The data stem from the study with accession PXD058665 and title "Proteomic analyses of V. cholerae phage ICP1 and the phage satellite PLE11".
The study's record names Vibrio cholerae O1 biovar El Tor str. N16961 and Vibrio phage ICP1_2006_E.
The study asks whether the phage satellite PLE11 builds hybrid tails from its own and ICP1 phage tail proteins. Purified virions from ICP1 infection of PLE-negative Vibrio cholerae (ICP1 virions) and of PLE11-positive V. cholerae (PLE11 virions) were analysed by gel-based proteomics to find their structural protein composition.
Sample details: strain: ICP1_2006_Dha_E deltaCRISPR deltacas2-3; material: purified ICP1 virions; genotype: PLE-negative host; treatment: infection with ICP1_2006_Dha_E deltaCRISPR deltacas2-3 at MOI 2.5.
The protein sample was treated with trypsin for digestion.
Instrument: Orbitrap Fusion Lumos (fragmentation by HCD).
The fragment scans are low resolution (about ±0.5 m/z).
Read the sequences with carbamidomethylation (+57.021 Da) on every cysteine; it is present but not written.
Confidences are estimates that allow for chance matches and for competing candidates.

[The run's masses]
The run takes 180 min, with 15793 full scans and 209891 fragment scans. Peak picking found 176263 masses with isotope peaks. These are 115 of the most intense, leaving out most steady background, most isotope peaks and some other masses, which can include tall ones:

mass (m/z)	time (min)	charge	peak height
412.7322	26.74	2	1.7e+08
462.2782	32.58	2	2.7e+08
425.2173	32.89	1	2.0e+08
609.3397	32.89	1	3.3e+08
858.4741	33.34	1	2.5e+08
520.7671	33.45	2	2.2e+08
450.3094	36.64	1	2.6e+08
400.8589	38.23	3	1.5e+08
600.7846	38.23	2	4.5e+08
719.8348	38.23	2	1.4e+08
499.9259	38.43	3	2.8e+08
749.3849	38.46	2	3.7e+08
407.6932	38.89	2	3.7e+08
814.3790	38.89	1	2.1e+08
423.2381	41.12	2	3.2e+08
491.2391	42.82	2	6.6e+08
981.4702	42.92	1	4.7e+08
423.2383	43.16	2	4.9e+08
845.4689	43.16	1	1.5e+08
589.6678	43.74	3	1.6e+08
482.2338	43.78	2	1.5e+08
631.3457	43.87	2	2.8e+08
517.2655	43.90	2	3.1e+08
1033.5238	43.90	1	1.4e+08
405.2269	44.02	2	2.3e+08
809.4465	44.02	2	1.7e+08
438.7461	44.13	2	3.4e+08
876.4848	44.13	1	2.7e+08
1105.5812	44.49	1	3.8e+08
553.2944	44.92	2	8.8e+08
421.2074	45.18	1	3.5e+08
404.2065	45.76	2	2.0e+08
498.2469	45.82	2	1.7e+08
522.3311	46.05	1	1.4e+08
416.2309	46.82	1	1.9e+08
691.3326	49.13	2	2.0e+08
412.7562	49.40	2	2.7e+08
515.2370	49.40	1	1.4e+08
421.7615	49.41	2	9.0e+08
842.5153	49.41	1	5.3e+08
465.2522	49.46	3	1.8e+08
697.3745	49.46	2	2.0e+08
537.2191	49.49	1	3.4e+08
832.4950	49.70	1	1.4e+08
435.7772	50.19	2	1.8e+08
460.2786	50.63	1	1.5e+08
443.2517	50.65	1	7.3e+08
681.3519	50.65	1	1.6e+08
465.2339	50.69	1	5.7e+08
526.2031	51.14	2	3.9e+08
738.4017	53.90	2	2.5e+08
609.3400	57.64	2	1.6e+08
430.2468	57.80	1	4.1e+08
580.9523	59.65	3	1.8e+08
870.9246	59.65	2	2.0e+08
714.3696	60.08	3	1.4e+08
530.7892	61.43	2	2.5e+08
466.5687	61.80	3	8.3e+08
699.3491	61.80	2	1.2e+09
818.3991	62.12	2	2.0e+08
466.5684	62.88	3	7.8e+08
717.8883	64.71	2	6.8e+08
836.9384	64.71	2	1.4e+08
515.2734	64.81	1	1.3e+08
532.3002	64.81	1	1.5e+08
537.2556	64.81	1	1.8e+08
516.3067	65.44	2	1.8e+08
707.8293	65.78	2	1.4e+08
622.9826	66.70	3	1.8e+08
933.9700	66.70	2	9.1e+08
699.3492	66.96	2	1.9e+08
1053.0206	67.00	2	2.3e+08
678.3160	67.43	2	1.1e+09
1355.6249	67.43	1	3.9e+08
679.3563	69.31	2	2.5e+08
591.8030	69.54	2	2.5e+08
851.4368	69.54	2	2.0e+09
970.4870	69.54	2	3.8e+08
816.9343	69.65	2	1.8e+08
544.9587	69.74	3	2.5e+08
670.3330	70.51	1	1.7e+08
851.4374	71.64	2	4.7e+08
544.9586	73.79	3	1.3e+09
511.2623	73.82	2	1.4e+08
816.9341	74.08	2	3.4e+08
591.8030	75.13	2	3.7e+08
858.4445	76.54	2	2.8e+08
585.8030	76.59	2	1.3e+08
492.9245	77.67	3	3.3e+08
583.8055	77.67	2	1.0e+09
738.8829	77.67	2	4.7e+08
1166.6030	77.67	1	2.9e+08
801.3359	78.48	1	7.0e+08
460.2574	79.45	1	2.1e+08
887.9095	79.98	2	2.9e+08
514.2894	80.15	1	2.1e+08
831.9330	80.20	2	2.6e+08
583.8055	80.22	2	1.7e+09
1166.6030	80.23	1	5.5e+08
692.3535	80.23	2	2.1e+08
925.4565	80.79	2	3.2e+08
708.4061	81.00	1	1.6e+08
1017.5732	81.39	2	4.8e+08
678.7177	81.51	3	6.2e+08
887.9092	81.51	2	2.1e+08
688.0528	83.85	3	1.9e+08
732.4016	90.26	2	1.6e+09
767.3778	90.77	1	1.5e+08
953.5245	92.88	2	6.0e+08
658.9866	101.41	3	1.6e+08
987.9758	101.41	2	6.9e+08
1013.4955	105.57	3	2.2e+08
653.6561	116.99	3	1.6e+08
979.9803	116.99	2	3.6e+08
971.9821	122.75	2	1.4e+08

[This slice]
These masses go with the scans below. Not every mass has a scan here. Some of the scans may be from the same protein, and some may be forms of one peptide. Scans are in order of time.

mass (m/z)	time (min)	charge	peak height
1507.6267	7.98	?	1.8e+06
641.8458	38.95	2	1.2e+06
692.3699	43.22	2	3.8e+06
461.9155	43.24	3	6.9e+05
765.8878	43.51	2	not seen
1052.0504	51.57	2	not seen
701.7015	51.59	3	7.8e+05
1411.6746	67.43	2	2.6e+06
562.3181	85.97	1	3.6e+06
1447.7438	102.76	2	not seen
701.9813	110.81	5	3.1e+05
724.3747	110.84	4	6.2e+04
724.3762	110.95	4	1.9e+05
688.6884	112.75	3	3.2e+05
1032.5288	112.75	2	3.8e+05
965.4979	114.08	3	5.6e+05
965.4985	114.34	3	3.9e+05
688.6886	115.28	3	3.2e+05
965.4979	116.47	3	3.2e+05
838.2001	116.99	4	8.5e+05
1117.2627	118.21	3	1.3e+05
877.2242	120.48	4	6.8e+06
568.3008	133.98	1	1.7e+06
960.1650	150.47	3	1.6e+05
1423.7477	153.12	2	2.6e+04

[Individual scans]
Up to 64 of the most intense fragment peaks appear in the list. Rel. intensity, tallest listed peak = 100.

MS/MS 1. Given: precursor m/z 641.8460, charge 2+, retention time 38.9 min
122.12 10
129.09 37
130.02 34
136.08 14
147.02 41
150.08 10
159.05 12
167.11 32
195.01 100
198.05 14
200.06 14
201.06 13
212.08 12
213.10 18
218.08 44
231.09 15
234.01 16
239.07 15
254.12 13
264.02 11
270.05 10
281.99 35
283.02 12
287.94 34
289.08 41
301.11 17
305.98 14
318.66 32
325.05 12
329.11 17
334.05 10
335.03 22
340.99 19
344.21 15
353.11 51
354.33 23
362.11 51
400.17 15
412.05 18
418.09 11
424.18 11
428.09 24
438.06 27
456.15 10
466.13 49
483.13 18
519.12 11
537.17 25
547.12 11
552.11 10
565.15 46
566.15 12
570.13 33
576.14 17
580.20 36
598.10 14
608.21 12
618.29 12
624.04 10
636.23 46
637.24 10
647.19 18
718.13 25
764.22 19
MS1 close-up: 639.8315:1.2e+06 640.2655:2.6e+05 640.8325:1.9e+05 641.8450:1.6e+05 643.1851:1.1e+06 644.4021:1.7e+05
Fragment ions: 147.02: y_1, 218.08: y_2, 289.08: y_3, 418.09: y_4, 519.12: y_5, 576.14: y_6, 647.19: y_7, 718.13: y_8, 195.01: b_2, 281.99: b_3, 353.11: b_4, 466.13: b_5, 565.15: b_6, 636.23: b_7, 318.66: b_7 2+, 764.22: b_9, 129.09: y_1-H2O, 200.06: y_2-H2O, 264.02: b_3-H2O, 335.03: b_4-H2O, 547.12: b_6-H2O, 618.29: b_7-H2O, 167.11: a_2, 254.12: a_3, 325.05: a_4, 438.06: a_5, 537.17: a_6, 400.17: y_4-H2O or y_9-H2O 2+, 566.15: b_6 13C, 637.24: b_7 13C
Match: HGSALVAAGTEAAK
Reliability: high, 99%
Source protein: Uncharacterized protein ORF123 (ORF123, F1D1E6, Vibrio phage ICP1)

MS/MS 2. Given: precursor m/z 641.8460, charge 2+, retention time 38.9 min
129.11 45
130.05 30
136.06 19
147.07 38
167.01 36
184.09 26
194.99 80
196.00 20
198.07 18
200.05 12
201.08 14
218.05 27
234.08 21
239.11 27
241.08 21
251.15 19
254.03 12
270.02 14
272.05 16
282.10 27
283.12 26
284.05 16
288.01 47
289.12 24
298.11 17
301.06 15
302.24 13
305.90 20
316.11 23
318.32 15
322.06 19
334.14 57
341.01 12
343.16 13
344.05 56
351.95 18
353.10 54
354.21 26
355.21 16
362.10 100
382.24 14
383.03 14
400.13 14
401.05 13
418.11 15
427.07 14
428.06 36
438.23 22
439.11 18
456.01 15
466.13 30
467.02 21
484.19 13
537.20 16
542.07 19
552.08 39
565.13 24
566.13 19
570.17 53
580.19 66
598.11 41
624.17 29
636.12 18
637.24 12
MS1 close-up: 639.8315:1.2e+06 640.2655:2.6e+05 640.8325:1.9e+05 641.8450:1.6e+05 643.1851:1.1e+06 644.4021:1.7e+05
Same precursor as scan 1 and at about the same time. The peaks in common include that scan's b_2, b_3, b_4, b_5, y_1, y_2, y_3 and y_4.
Fragment ions: 147.07: y_1, 218.05: y_2, 289.12: y_3, 418.11: y_4, 194.99: b_2, 282.10: b_3, 353.10: b_4, 466.13: b_5, 129.11: y_1-H2O, 200.05: y_2-H2O, 201.08: y_2-NH3, 272.05: y_3-NH3, 167.01: a_2, 254.03: a_3, 537.20: a_6, 400.13: y_4-H2O or y_9-H2O 2+
Match: HGSALVAAGTEAAK
Reliability: high, 99%
Source protein: Uncharacterized protein ORF123 (ORF123, F1D1E6, Vibrio phage ICP1)

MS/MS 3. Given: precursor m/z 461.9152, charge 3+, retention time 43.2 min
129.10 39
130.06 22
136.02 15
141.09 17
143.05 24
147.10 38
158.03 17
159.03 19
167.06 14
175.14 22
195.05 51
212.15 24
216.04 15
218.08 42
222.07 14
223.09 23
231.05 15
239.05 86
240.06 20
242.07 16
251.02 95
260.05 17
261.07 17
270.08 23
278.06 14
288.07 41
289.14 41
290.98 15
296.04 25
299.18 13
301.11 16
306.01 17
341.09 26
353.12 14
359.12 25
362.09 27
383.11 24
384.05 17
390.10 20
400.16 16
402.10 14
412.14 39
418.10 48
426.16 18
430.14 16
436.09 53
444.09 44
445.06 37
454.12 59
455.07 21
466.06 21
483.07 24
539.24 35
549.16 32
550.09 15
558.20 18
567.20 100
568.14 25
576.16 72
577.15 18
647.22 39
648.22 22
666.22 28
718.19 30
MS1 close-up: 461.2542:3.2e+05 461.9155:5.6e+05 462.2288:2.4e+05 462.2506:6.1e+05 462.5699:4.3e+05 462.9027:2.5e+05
Against scan 1, the neutral mass is about 101.05 Da heavier. Shared peaks include that scan's y_1, y_2, y_3, y_4, y_6, y_7 and y_8. Shifted by that mass: scan 1's b_2 to 296.04 (b_3 here), b_3 to 383.11 (b_4 here), b_4 to 454.12 (b_5 here), b_5 to 567.20 (b_6 here), b_6 to 666.22 (b_7 here).
Fragment ions: 147.10: y_1, 218.08: y_2, 289.14: y_3, 418.10: y_4, 576.16: y_6, 647.22: y_7, 718.19: y_8, 239.05: b_2, 296.04: b_3, 383.11: b_4, 454.12: b_5, 567.20: b_6, 666.22: b_7, 558.20: y_6-H2O, 278.06: b_3-H2O, 436.09: b_5-H2O, 549.16: b_6-H2O, 426.16: a_5, 400.16: y_4-H2O or y_9-H2O 2+, 455.07: b_5 13C, 550.09: b_6-H2O 13C, 568.14: b_6 13C, 577.15: y_6 13C, 648.22: y_7 13C
Match: THGSALVAAGTEAAK
Reliability: high, 99%
Source protein: Uncharacterized protein ORF123 (ORF123, F1D1E6, Vibrio phage ICP1)

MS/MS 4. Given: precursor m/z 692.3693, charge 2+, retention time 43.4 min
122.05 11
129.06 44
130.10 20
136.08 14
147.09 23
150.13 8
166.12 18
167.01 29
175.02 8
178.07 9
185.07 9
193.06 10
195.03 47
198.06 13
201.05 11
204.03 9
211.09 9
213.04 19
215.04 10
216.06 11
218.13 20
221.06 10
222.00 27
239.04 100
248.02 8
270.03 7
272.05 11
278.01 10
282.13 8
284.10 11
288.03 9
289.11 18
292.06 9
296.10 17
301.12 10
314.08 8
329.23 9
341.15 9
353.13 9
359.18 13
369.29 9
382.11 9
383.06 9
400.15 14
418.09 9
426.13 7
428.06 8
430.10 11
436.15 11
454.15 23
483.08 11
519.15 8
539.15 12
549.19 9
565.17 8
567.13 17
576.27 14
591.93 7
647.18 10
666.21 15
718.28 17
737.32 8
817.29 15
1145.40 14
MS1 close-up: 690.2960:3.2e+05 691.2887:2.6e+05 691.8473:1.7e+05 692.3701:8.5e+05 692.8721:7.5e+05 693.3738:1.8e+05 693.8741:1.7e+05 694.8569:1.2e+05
Same neutral mass as scan 3, at another charge and at about the same time. The peaks in common include that scan's b_7, y_1, y_2, y_3, y_4, y_6, y_7 and y_8.
Fragment ions: 147.09: y_1, 218.13: y_2, 289.11: y_3, 418.09: y_4, 519.15: y_5, 576.27: y_6, 647.18: y_7, 718.28: y_8, 817.29: y_9, 239.04: b_2, 296.10: b_3, 383.06: b_4, 454.15: b_5, 567.13: b_6, 666.21: b_7, 737.32: b_8, 369.29: b_8 2+, 129.06: y_1-H2O, 201.05: y_2-NH3, 272.05: y_3-NH3, 221.06: b_2-H2O, 278.01: b_3-H2O, 436.15: b_5-H2O, 549.19: b_6-H2O, 211.09: a_2, 426.13: a_5, 400.15: y_4-H2O or y_9-H2O 2+, 539.15: a_6 or b_12-H2O 2+
Match: THGSALVAAGTEAAK
Reliability: high, 99%
Source protein: Uncharacterized protein ORF123 (ORF123, F1D1E6, Vibrio phage ICP1)

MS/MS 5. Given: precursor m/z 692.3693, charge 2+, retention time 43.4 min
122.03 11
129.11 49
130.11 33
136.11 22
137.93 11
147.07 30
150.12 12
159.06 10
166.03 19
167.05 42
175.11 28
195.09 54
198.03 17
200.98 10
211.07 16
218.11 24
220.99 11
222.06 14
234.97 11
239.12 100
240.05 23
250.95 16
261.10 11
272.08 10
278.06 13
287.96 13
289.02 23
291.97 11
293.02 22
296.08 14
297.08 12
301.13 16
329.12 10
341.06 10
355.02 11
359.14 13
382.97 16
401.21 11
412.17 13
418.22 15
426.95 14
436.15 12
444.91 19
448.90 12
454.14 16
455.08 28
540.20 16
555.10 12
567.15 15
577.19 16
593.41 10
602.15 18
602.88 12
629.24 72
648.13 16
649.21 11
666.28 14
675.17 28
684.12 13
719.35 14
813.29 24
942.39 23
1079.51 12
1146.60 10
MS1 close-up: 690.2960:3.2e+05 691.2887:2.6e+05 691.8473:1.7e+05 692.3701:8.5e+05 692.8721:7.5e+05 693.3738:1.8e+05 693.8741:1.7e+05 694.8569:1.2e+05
The same precursor as scan 4 and at about the same time. Recurring here: scan 4's b_3, b_5, b_6, b_7, y_1, y_2, y_3 and y_4.
Fragment ions: 147.07: y_1, 218.11: y_2, 289.02: y_3, 418.22: y_4, 239.12: b_2, 296.08: b_3, 454.14: b_5, 567.15: b_6, 666.28: b_7, 129.11: y_1-H2O, 272.08: y_3-NH3, 401.21: y_4-NH3, 629.24: y_7-H2O, 220.99: b_2-H2O, 278.06: b_3-H2O, 436.15: b_5-H2O, 719.35: b_8-H2O, 211.07: a_2
Match: THGSALVAAGTEAAK
Reliability: high, 99%
Source protein: Uncharacterized protein ORF123 (ORF123, F1D1E6, Vibrio phage ICP1)

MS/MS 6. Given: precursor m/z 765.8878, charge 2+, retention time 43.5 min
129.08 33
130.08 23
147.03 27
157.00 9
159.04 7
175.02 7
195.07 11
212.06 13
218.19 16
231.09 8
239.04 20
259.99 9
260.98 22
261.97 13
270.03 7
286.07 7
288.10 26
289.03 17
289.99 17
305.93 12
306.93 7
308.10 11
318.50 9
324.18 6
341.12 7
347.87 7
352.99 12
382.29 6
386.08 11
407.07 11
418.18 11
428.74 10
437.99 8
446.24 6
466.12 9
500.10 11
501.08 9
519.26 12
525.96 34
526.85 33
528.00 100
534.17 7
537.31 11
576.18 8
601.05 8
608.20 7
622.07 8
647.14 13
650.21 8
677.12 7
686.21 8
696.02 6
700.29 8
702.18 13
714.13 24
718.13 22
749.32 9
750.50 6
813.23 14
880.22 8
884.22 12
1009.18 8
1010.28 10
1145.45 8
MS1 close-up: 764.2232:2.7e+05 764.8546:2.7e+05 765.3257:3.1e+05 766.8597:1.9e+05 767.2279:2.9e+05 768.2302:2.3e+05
Against scan 4, the neutral mass is about 147.04 Da heavier. The peaks in common include scan 4's y_1, y_2, y_4, y_5, y_6, y_7 and y_8. Shifted by that mass: scan 4's b_2 to 386.08 (b_3 here), b_5 to 601.05 (b_6 here), b_6 to 714.13 (b_7 here), b_7 to 813.23 (b_8 here), b_8 to 884.22 (b_9 here).
Fragment ions: 147.03: y_1, 218.19: y_2, 418.18: y_4, 519.26: y_5, 576.18: y_6, 647.14: y_7, 718.13: y_8, 1145.45: y_13, 386.08: b_3, 601.05: b_6, 714.13: b_7, 813.23: b_8, 884.22: b_9, 129.08: y_1-H2O, 700.29: y_8-H2O, 231.09: b_2-H2O, 696.02: b_7-H2O, 686.21: a_7
Match: M(ox)THGSALVAAGTEAAK
Reliability: fairly high, 95%
Lower-ranked matches: MTH(ox)GSALVAAGTEAAK - very low, 5%
The doubt is over which residue is modified.
Source protein: Uncharacterized protein ORF123 (ORF123, F1D1E6, Vibrio phage ICP1)

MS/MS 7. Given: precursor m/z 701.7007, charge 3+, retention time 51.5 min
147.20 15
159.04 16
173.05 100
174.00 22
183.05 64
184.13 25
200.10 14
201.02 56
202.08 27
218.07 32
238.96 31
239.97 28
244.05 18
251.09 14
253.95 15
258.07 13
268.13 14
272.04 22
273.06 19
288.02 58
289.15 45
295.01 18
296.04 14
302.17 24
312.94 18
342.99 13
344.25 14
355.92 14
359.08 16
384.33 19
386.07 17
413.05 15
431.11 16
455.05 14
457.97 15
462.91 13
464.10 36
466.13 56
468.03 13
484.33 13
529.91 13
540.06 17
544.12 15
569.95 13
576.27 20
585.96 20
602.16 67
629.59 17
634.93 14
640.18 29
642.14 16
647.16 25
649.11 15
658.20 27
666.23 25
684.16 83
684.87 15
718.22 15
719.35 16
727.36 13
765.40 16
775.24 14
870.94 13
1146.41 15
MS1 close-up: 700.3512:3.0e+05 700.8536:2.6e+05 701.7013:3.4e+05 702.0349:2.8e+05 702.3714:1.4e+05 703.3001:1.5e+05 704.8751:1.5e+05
Compared with scan 6, the neutral mass is about 572.32 Da heavier. Recurring here: that scan's y_1, y_2, y_6, y_7 and y_8.
Fragment ions: 147.20: y_1, 218.07: y_2, 289.15: y_3, 576.27: y_6, 647.16: y_7, 718.22: y_8, 602.16: y_19 3+, 201.02: b_2, 200.10: y_2-H2O, 183.05: b_2-H2O, 173.05: a_2, 272.04: a_3 or y_3-NH3, 634.93: b_13-H2O 2+ or y_20 3+
Match: VTVTATM(ox)THGSALVAAGTEAAK
Reliability: fairly high, 90%
Source protein: Uncharacterized protein ORF123 (ORF123, F1D1E6, Vibrio phage ICP1)

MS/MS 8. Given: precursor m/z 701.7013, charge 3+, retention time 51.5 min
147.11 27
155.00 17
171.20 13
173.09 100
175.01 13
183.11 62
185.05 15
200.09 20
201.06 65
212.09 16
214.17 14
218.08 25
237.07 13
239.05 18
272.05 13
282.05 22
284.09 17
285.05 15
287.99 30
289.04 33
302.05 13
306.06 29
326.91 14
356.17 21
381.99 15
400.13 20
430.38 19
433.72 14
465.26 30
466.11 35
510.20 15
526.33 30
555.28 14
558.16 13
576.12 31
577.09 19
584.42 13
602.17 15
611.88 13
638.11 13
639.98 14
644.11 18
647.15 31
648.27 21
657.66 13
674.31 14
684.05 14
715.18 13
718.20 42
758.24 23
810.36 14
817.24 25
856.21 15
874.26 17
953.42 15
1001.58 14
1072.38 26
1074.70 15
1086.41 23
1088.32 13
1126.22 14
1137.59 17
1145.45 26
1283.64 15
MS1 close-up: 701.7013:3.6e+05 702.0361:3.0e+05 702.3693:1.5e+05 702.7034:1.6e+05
The same precursor as scan 7 and at about the same time. The peaks in common include that scan's b_2, y_2, y_3, y_6, y_7, y_8 and y_19 3+.
Fragment ions: 218.08: y_2, 289.04: y_3, 576.12: y_6, 647.15: y_7, 718.20: y_8, 817.24: y_9, 466.11: y_10 2+, 1088.32: y_12, 1145.45: y_13, 602.17: y_19 3+, 201.06: b_2, 558.16: y_6-H2O, 282.05: b_3-H2O, 173.09: a_2, 272.05: a_3 or y_3-NH3
Match: VTVTATM(ox)THGSALVAAGTEAAK
Reliability: high, 98%
Source protein: Uncharacterized protein ORF123 (ORF123, F1D1E6, Vibrio phage ICP1)

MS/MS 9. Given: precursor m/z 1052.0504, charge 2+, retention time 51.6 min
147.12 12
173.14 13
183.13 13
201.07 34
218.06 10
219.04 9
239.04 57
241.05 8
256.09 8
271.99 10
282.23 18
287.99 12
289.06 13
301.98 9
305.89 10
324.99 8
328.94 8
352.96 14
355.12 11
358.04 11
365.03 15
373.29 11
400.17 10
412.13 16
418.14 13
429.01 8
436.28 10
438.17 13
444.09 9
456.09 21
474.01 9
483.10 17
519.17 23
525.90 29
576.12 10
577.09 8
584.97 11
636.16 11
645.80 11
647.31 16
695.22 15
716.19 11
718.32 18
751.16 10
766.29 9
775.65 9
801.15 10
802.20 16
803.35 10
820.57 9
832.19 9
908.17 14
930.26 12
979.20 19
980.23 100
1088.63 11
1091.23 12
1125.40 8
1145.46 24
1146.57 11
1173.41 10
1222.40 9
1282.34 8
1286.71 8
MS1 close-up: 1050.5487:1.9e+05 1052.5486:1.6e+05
Same neutral mass as scan 8, at another charge and at about the same time. Recurring here: that scan's b_2, y_2, y_3, y_6, y_7, y_8, y_12 and y_13.
Fragment ions: 147.12: y_1, 218.06: y_2, 289.06: y_3, 418.14: y_4, 519.17: y_5, 576.12: y_6, 647.31: y_7, 718.32: y_8, 1088.63: y_12, 1145.46: y_13, 201.07: b_2, 1173.41: b_12, 1286.71: b_13, 400.17: y_4-H2O, 183.13: b_2-H2O, 173.14: a_2, 271.99: y_3-NH3 or a_3, 1146.57: y_13 13C
Match: VTVTATM(ox)THGSALVAAGTEAAK
Reliability: high, 99%
Source protein: Uncharacterized protein ORF123 (ORF123, F1D1E6, Vibrio phage ICP1)

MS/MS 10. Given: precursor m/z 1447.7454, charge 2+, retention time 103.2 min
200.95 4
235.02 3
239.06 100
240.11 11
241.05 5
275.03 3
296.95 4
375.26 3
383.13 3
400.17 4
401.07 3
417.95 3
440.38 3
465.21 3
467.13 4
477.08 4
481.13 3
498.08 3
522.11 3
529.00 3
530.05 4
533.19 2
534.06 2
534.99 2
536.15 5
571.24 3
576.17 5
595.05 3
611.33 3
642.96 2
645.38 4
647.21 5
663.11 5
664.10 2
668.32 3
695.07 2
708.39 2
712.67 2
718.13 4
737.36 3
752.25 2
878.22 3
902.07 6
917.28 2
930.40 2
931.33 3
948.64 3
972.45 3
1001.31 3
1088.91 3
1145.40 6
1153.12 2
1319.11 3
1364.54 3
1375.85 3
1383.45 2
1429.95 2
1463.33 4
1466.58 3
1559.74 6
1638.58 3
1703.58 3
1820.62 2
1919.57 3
Fragment ions: 417.95: y_4, 576.17: y_6, 647.21: y_7, 718.13: y_8, 930.40: y_10, 1001.31: y_11, 1145.40: y_13, 477.08: b_4, 663.11: b_6, 536.15: a_5, 664.10: b_6 13C
Match: LSM(ox)ESVLVTVTATM(diox)THGSALVAAGTEAAK
Reliability: very low, 35%
Lower-ranked matches: something unlisted - medium, 65%
Source protein: Uncharacterized protein ORF123 (ORF123, F1D1E6, Vibrio phage ICP1), if the peptide is right

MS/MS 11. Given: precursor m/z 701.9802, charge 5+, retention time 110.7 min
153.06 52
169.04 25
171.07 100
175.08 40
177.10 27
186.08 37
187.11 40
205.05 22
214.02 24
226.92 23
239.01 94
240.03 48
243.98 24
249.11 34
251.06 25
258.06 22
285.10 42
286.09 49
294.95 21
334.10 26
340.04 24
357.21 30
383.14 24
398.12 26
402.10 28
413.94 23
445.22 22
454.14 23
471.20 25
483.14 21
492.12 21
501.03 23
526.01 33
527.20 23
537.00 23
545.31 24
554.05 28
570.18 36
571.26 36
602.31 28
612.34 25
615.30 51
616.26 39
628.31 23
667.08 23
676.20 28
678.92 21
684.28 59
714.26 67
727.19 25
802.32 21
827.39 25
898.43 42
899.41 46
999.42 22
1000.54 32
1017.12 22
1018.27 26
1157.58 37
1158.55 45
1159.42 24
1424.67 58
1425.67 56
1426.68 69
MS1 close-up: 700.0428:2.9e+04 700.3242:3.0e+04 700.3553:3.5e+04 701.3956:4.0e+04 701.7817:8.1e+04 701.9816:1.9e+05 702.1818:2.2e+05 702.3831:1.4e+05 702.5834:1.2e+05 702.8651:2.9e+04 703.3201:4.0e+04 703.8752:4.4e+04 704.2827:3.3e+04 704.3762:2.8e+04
Fragment ions: 175.08: y_1, 402.10: y_3, 501.03: y_4, 251.06: y_4 2+, 615.30: y_5, 714.26: y_6, 827.39: y_7, 898.43: y_8, 999.42: y_9, 1157.58: y_11, 1424.67: y_14, 1017.12: y_19 2+, 802.32: y_22 3+, 187.11: b_2, 286.09: b_3, 357.21: b_4, 471.20: b_5, 570.18: b_6, 285.10: y_2-H2O, 483.14: y_4-H2O, 169.04: b_2-H2O, 454.14: b_5-NH3, 258.06: a_3, 1425.67: y_14 13C
Match: ADVANVVGFIDDQQFGEFKPAVGTTALVNVVKR isolated at M+1
Reliability: fairly high, 85%
Lower-ranked matches: something unlisted - very low, 15%
Source protein: Uncharacterized protein ORF123 (ORF123, F1D1E6, Vibrio phage ICP1)

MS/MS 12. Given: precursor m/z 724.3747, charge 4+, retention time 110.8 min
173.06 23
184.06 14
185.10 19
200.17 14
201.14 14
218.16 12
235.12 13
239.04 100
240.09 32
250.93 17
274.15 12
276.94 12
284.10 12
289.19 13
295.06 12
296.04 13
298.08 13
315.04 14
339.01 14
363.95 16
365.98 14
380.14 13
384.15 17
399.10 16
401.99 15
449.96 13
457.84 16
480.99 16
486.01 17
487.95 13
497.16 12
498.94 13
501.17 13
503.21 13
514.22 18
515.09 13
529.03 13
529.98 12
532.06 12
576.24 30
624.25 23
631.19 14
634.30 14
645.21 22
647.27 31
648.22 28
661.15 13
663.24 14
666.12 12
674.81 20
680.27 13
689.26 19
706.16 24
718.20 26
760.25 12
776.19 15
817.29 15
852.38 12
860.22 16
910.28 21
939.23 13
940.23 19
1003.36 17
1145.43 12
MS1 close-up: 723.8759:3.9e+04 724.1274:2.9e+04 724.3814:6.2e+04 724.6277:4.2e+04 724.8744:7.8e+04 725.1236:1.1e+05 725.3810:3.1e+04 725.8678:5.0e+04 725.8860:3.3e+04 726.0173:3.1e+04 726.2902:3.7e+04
Fragment ions: 218.16: y_2, 289.19: y_3, 576.24: y_6, 647.27: y_7, 718.20: y_8, 817.29: y_9, 1145.43: y_13, 860.22: y_18 2+, 910.28: y_19 2+, 201.14: b_2, 239.04: b_4 2+, 663.24: b_6, 776.19: b_7, 200.17: y_2-H2O, 645.21: b_6-H2O, 173.06: a_2, 501.17: y_5-H2O or y_11 2+
Match: LSM(ox)ESVLVTVTATM(diox)THGSALVAAGTEAAK
Reliability: very low, 35%
Lower-ranked matches: something unlisted - medium, 65%
Source protein: Uncharacterized protein ORF123 (ORF123, F1D1E6, Vibrio phage ICP1), if the peptide is right

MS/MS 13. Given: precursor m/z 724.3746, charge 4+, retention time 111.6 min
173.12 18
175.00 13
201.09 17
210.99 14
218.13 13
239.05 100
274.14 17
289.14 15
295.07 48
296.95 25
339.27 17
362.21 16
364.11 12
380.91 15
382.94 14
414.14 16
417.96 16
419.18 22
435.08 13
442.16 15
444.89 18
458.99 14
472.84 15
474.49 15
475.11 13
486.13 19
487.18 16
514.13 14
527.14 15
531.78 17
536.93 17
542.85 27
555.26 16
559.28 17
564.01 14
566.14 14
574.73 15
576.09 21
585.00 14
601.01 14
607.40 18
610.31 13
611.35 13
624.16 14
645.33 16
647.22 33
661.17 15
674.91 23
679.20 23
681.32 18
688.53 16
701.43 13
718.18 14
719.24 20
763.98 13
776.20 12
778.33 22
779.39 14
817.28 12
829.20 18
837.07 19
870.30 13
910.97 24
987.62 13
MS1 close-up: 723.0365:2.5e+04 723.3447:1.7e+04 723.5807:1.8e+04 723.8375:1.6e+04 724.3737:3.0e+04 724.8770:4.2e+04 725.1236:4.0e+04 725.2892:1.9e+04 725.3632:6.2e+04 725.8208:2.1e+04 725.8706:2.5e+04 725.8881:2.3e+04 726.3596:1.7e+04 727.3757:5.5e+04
Fragment ions: 218.13: y_2, 289.14: y_3, 417.96: y_4, 576.09: y_6, 647.22: y_7, 718.18: y_8, 817.28: y_9, 239.05: b_4 2+, 564.01: b_5, 776.20: b_7, 173.12: a_2
Match: LSM(ox)ESVLVTVTATM(diox)THGSALVAAGTEAAK
Reliability: very low, 35%
Lower-ranked matches: something unlisted - medium, 65%
Source protein: Uncharacterized protein ORF123 (ORF123, F1D1E6, Vibrio phage ICP1), if the peptide is right

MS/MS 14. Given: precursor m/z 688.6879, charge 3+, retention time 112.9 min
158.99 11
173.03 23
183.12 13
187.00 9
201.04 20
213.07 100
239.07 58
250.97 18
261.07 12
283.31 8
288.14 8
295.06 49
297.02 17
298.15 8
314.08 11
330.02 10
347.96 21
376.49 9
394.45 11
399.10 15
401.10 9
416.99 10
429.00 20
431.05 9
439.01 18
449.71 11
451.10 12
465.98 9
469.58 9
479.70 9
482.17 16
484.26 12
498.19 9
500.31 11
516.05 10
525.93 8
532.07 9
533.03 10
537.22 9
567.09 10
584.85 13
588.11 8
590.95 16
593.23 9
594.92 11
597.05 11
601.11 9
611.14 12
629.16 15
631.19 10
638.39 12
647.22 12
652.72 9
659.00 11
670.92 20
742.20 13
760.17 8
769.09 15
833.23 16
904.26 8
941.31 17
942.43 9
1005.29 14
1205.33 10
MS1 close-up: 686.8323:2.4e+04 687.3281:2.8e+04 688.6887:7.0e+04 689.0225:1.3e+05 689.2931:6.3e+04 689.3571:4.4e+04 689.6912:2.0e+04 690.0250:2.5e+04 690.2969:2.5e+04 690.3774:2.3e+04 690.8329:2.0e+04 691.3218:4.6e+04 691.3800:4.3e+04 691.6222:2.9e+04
Fragment ions: 484.26: y_5, 833.23: y_8, 904.26: y_9, 1005.29: y_10, 1205.33: y_12, 652.72: y_13 2+, 201.04: b_2, 647.22: b_6, 760.17: b_7, 314.08: b_3-H2O, 629.16: b_6-H2O, 742.20: b_7-H2O, 173.03: a_2
Match: LSMESVLVTVTATM(ox)THGSAL
Reliability: fairly high, 90%
Source protein: Uncharacterized protein ORF123 (ORF123, F1D1E6, Vibrio phage ICP1)

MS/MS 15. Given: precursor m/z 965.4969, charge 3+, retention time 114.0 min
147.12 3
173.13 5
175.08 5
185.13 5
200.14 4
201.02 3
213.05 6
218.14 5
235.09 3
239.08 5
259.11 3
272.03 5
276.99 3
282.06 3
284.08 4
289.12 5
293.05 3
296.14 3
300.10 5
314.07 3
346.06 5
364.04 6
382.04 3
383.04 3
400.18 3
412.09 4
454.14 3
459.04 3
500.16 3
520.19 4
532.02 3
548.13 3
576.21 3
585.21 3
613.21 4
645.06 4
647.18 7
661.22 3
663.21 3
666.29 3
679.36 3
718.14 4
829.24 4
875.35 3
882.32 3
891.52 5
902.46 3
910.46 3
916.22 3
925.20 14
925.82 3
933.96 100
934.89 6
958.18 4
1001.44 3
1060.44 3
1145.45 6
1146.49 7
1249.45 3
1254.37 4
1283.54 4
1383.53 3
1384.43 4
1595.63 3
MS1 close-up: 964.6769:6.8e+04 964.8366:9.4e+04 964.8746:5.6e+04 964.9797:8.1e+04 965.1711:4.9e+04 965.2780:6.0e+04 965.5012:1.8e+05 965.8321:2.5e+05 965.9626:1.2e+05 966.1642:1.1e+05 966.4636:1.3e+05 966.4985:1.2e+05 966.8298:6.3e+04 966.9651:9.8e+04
Against scan 9, this peptide measures about 791.38 Da heavier. The peaks in common include that scan's y_1, y_2, y_3, y_6, y_7 and y_13.
Fragment ions: 147.12: y_1, 218.14: y_2, 289.12: y_3, 576.21: y_6, 647.18: y_7, 1001.44: y_11, 1145.45: y_13, 1383.53: y_15, 902.46: y_19 2+, 364.04: b_3, 679.36: b_6, 891.52: b_8, 875.35: b_16 2+, 200.14: y_2-H2O, 346.06: b_3-H2O, 661.22: b_6-H2O, 173.13: a_2
Match: LSM(diox)ESVLVTVTATM(ox)THGSALVAAGTEAAK
Reliability: fairly high, 85%
Lower-ranked matches: something unlisted - very low, 15%
Source protein: Uncharacterized protein ORF123 (ORF123, F1D1E6, Vibrio phage ICP1)

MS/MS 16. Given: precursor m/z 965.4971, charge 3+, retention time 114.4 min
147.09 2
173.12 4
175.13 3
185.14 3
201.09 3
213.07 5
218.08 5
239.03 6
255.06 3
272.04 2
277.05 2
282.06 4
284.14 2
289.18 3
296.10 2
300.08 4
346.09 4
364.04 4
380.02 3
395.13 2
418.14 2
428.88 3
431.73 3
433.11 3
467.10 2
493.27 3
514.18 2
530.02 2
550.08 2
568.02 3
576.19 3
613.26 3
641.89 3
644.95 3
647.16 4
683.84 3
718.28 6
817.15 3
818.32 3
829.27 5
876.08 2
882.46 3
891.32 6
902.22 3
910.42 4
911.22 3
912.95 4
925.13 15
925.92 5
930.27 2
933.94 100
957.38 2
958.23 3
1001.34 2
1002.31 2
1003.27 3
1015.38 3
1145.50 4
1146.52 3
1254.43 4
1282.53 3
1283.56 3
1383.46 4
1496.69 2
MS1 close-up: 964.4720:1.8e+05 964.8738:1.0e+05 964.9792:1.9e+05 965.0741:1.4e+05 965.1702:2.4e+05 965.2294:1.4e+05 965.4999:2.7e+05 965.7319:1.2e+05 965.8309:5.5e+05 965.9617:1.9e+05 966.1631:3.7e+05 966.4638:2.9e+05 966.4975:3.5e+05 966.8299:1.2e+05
The same precursor as scan 15 and at about the same time. Recurring here: that scan's b_3, b_8, y_1, y_2, y_3, y_6, y_7 and y_13.
Fragment ions: 147.09: y_1, 218.08: y_2, 289.18: y_3, 418.14: y_4, 576.19: y_6, 647.16: y_7, 718.28: y_8, 1145.50: y_13, 1282.53: y_14, 641.89: y_14 2+, 364.04: b_3, 891.32: b_8, 272.04: y_3-NH3, 346.09: b_3-H2O, 173.12: a_2, 1146.52: y_13 13C, 1283.56: y_14 13C
Match: LSM(diox)ESVLVTVTATM(ox)THGSALVAAGTEAAK
Reliability: fairly high, 90%
Source protein: Uncharacterized protein ORF123 (ORF123, F1D1E6, Vibrio phage ICP1)

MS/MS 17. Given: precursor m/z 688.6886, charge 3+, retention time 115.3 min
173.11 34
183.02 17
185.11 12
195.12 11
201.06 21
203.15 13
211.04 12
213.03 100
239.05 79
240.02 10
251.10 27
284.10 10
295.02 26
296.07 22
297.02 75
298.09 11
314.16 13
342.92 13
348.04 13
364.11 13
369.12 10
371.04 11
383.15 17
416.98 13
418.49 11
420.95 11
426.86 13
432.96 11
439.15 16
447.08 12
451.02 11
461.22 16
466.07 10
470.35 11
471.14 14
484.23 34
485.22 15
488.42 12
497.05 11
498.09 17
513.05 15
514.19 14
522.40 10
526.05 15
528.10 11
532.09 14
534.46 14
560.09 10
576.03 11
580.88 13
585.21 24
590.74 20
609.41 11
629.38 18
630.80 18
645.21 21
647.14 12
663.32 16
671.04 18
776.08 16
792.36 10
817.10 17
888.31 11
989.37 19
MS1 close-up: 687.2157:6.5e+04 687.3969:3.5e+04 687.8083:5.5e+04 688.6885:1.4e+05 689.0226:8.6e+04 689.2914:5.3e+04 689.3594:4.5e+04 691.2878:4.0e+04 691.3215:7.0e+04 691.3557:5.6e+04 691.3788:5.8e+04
Fragment ions: 203.15: y_2, 484.23: y_5, 585.21: y_6, 888.31: y_9, 989.37: y_10, 201.06: b_2, 348.04: b_3, 239.05: b_4 2+, 663.32: b_6, 183.02: b_2-H2O, 173.11: a_2, 645.21: b_6-H2O or y_13 2+
Match: LSM(ox)ESVLVTVTATMTHGSAL
Reliability: fairly high, 95%
Lower-ranked matches: LSMESVLVTVTATM(ox)THGSAL - very low, 5%
The doubt is over which residue is modified.
Source protein: Uncharacterized protein ORF123 (ORF123, F1D1E6, Vibrio phage ICP1)

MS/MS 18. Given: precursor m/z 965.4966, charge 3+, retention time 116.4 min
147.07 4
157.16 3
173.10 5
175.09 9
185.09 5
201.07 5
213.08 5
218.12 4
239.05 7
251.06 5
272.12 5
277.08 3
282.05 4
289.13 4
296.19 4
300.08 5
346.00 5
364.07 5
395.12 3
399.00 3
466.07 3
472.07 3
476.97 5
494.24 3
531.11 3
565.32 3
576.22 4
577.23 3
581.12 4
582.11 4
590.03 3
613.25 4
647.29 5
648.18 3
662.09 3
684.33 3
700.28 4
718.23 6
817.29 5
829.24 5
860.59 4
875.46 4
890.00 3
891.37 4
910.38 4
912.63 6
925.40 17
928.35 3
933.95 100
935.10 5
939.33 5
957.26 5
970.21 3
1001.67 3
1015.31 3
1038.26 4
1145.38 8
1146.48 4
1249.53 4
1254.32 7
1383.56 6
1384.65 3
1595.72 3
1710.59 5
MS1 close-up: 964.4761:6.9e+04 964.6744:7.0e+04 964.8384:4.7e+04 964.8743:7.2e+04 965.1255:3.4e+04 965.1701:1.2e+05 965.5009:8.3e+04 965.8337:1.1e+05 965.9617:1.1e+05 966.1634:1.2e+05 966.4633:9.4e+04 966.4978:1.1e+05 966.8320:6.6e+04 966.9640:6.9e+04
Same precursor as scan 15, but 2 min later. A modification may sit on another residue here, which would move the fragments between the two sites. Shared peaks include that scan's y_1, y_2, y_3, y_6, y_7, y_13 and y_15.
Fragment ions: 147.07: y_1, 218.12: y_2, 289.13: y_3, 576.22: y_6, 647.29: y_7, 718.23: y_8, 817.29: y_9, 1145.38: y_13, 1383.56: y_15, 910.38: y_19 2+, 476.97: b_4, 272.12: y_3-NH3, 700.28: y_8-H2O, 173.10: a_2, 1146.48: y_13 13C, 1384.65: y_15 13C
Match: LSM(ox)ESVLVTVTATM(diox)THGSALVAAGTEAAK
Reliability: fairly high, 85%
Lower-ranked matches: something unlisted - very low, 15%
Source protein: Uncharacterized protein ORF123 (ORF123, F1D1E6, Vibrio phage ICP1)

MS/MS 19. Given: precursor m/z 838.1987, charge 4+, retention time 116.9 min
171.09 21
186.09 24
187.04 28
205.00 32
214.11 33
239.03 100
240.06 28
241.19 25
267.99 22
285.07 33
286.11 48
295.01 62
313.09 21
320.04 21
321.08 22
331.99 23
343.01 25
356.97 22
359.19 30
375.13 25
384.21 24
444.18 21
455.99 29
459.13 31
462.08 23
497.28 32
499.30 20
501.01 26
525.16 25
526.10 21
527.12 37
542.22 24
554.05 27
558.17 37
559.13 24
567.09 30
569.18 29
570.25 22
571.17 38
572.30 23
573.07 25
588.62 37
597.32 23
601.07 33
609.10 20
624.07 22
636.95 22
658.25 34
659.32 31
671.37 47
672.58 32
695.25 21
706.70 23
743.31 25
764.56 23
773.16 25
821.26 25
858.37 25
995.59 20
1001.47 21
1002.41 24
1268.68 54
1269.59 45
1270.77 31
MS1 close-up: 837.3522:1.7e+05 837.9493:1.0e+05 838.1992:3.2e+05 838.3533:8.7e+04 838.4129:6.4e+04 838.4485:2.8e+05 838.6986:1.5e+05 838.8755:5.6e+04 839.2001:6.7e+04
Fragment ions: 459.13: y_4, 558.17: y_5, 671.37: y_6, 1001.47: y_10, 1268.68: y_13, 187.04: b_2, 286.11: b_3, 356.97: b_4, 267.99: b_3-H2O, 1269.59: y_13 13C
Match: ADVANVVGFIDDQQFGEFKPAVGTTALVNVVK isolated at M+1
Reliability: fairly high, 85%
Lower-ranked matches: something unlisted - very low, 15%
Source protein: Uncharacterized protein ORF123 (ORF123, F1D1E6, Vibrio phage ICP1)

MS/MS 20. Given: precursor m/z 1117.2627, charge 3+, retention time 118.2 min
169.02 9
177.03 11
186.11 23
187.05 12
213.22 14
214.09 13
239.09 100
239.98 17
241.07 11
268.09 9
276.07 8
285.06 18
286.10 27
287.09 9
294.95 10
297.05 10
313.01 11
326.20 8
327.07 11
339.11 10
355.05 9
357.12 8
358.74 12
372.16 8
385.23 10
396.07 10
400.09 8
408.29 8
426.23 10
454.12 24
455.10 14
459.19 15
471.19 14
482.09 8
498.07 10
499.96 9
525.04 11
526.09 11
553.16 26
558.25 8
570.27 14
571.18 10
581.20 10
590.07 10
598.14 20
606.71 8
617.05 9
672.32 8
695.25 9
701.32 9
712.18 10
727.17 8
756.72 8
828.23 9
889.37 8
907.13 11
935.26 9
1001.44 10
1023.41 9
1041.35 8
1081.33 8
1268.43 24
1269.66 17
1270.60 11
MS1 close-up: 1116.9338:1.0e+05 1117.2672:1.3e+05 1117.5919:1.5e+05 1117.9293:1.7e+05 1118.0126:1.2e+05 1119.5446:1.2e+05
Fragment ions: 459.19: y_4, 558.25: y_5, 1001.44: y_10, 286.10: b_3, 357.12: b_4, 471.19: b_5, 570.27: b_6, 1041.35: b_19 2+, 169.02: b_2-H2O, 268.09: b_3-H2O, 339.11: b_4-H2O, 454.12: b_5-NH3
Match: ADVANVVGFIDDQQFGEFKPAVGTTALVNVVK isolated at M+1
Reliability: fairly high, 90%
Source protein: Uncharacterized protein ORF123 (ORF123, F1D1E6, Vibrio phage ICP1)

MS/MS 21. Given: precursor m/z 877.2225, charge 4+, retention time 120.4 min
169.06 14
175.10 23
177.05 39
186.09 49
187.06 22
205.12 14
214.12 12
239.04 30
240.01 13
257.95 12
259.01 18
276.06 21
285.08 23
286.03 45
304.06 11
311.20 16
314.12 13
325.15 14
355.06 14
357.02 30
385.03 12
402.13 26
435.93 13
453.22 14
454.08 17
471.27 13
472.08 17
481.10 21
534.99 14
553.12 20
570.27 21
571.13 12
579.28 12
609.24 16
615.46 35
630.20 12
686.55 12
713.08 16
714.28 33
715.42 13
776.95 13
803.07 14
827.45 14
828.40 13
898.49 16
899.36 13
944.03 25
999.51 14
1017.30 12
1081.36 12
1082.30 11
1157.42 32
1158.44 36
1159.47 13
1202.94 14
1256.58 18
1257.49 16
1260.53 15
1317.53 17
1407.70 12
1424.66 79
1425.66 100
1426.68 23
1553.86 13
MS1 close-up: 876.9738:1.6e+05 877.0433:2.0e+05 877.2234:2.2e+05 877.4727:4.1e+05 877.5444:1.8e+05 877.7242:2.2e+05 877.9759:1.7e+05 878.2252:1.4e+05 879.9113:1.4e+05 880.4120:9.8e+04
Fragment ions: 175.10: y_1, 402.13: y_3, 615.46: y_5, 714.28: y_6, 827.45: y_7, 898.49: y_8, 999.51: y_9, 1157.42: y_11, 579.28: y_11 2+, 1256.58: y_12, 1424.66: y_14, 713.08: y_14 2+, 776.95: y_15 2+, 944.03: y_18 2+, 1017.30: y_19 2+, 1260.53: y_23 2+, 286.03: b_3, 357.02: b_4, 471.27: b_5, 570.27: b_6, 285.08: y_2-H2O, 385.03: y_3-NH3, 1407.70: y_14-NH3, 169.06: b_2-H2O, 453.22: b_5-H2O, 454.08: b_5-NH3, 553.12: b_6-NH3, 257.95: a_3, 1202.94: b_23 2+ or y_22 2+, 715.42: y_6 13C, 1257.49: y_12 13C
Match: ADVANVVGFIDDQQFGEFKPAVGTTALVNVVKR isolated at M+1
Reliability: very low, 35%
Lower-ranked matches: ADVANVVGFIDDQQ(deam)FGEFKPAVGTTALVNVVKR - very low, 25%; ADVANVVGFIDDQ(deam)QFGEFKPAVGTTALVNVVKR - very low, 20%; something unlisted - very low, 20%
Source protein: Uncharacterized protein ORF123 (ORF123, F1D1E6, Vibrio phage ICP1), if the peptide is right

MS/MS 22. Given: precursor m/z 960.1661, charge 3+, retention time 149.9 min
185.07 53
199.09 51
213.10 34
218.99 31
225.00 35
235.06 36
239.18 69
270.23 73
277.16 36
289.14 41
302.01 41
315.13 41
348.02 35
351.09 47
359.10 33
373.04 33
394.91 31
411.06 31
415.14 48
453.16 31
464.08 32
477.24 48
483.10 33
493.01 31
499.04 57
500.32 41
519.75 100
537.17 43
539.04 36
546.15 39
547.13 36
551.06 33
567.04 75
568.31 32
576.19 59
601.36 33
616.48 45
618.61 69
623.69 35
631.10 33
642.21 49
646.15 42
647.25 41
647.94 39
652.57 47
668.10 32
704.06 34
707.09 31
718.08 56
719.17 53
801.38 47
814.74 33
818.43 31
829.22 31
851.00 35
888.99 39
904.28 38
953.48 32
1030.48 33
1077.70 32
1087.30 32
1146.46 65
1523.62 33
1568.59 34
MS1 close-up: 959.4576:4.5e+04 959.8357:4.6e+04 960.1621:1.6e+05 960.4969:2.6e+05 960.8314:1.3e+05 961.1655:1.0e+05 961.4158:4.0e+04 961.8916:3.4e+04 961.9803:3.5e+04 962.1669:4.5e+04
Fragment ions: 289.14: y_3, 576.19: y_6, 647.25: y_7, 642.21: y_14 2+
Match: LSM(diox)ESVLVTVTATMTHGSALVAAGTEAAK
Reliability: very low, 30%
Lower-ranked matches: LSMESVLVTVTATM(diox)THGSALVAAGTEAAK - very low, 5%; something unlisted - medium, 65%
The doubt is over which residue is modified.
Source protein: Uncharacterized protein ORF123 (ORF123, F1D1E6, Vibrio phage ICP1), if the peptide is right

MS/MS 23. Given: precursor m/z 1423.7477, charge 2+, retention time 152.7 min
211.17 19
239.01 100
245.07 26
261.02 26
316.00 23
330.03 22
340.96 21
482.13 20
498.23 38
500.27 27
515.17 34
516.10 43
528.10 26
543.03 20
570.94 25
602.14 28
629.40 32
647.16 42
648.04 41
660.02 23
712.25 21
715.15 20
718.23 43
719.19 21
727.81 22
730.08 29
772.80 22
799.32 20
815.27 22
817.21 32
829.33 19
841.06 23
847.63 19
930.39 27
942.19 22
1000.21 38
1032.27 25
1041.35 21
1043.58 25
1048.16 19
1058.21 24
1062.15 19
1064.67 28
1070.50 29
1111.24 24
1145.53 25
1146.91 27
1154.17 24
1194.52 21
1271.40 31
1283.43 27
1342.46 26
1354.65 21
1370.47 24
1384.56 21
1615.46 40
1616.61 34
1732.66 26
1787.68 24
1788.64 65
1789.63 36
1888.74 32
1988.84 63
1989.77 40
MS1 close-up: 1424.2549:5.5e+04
Relative to scan 18, this peptide measures about 47.99 Da lighter. Shared peaks include scan 18's y_8, y_9 and y_13.
Fragment ions: 718.23: y_8, 817.21: y_9, 930.39: y_10, 1145.53: y_13, 1787.68: y_19, 1070.50: y_12-H2O, 1041.35: b_10-H2O, 647.16: y_7 or b_6, 799.32: y_9-H2O or y_17-H2O 2+, 719.19: y_8 13C
Match: LSMESVLVTVTATMTHGSALVAAGTEAAK
Reliability: fairly high, 90%
Source protein: Uncharacterized protein ORF123 (ORF123, F1D1E6, Vibrio phage ICP1)

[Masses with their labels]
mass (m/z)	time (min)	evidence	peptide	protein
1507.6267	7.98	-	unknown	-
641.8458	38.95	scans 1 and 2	HGSALVAAGTEAAK	ORF123
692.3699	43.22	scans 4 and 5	THGSALVAAGTEAAK	ORF123
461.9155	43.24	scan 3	THGSALVAAGTEAAK	ORF123
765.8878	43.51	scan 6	M(ox)THGSALVAAGTEAAK (site uncertain)	ORF123
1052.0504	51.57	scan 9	VTVTATM(ox)THGSALVAAGTEAAK	ORF123
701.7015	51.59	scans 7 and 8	VTVTATM(ox)THGSALVAAGTEAAK	ORF123
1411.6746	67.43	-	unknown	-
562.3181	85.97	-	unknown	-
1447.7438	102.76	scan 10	LSM(ox)ESVLVTVTATM(diox)THGSALVAAGTEAAK (only a guess)	ORF123, if the peptide is right
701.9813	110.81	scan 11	ADVANVVGFIDDQQFGEFKPAVGTTALVNVVKR isolated at M+1	ORF123
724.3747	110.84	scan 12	LSM(ox)ESVLVTVTATM(diox)THGSALVAAGTEAAK (only a guess)	ORF123, if the peptide is right
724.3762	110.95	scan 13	LSM(ox)ESVLVTVTATM(diox)THGSALVAAGTEAAK (only a guess)	ORF123, if the peptide is right
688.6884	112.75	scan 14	LSMESVLVTVTATM(ox)THGSAL	ORF123
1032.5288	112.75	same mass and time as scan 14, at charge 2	LSMESVLVTVTATM(ox)THGSAL	ORF123
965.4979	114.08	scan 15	LSM(diox)ESVLVTVTATM(ox)THGSALVAAGTEAAK	ORF123
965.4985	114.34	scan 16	LSM(diox)ESVLVTVTATM(ox)THGSALVAAGTEAAK	ORF123
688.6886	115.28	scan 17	LSM(ox)ESVLVTVTATMTHGSAL (site uncertain)	ORF123
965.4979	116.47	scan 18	LSM(ox)ESVLVTVTATM(diox)THGSALVAAGTEAAK	ORF123
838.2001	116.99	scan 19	ADVANVVGFIDDQQFGEFKPAVGTTALVNVVK isolated at M+1	ORF123
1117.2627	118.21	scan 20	ADVANVVGFIDDQQFGEFKPAVGTTALVNVVK isolated at M+1	ORF123
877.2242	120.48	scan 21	ADVANVVGFIDDQQFGEFKPAVGTTALVNVVKR isolated at M+1 (only a guess)	ORF123, if the peptide is right
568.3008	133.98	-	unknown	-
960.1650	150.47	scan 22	LSM(diox)ESVLVTVTATMTHGSALVAAGTEAAK (only a guess)	ORF123, if the peptide is right
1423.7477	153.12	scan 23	LSMESVLVTVTATMTHGSALVAAGTEAAK	ORF123

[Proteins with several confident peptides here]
- Scans 1, 2, 3, 4, 5, 6, 7, 8, 9, 11, 14, 15, 16, 17, 18, 19, 20 and 23: 8 peptides of Uncharacterized protein ORF123 (ORF123, F1D1E6, Vibrio phage ICP1). These scans cover residues 18-79 of its 127 residues. Scans 10, 12, 13, 21 and 22 may belong here too.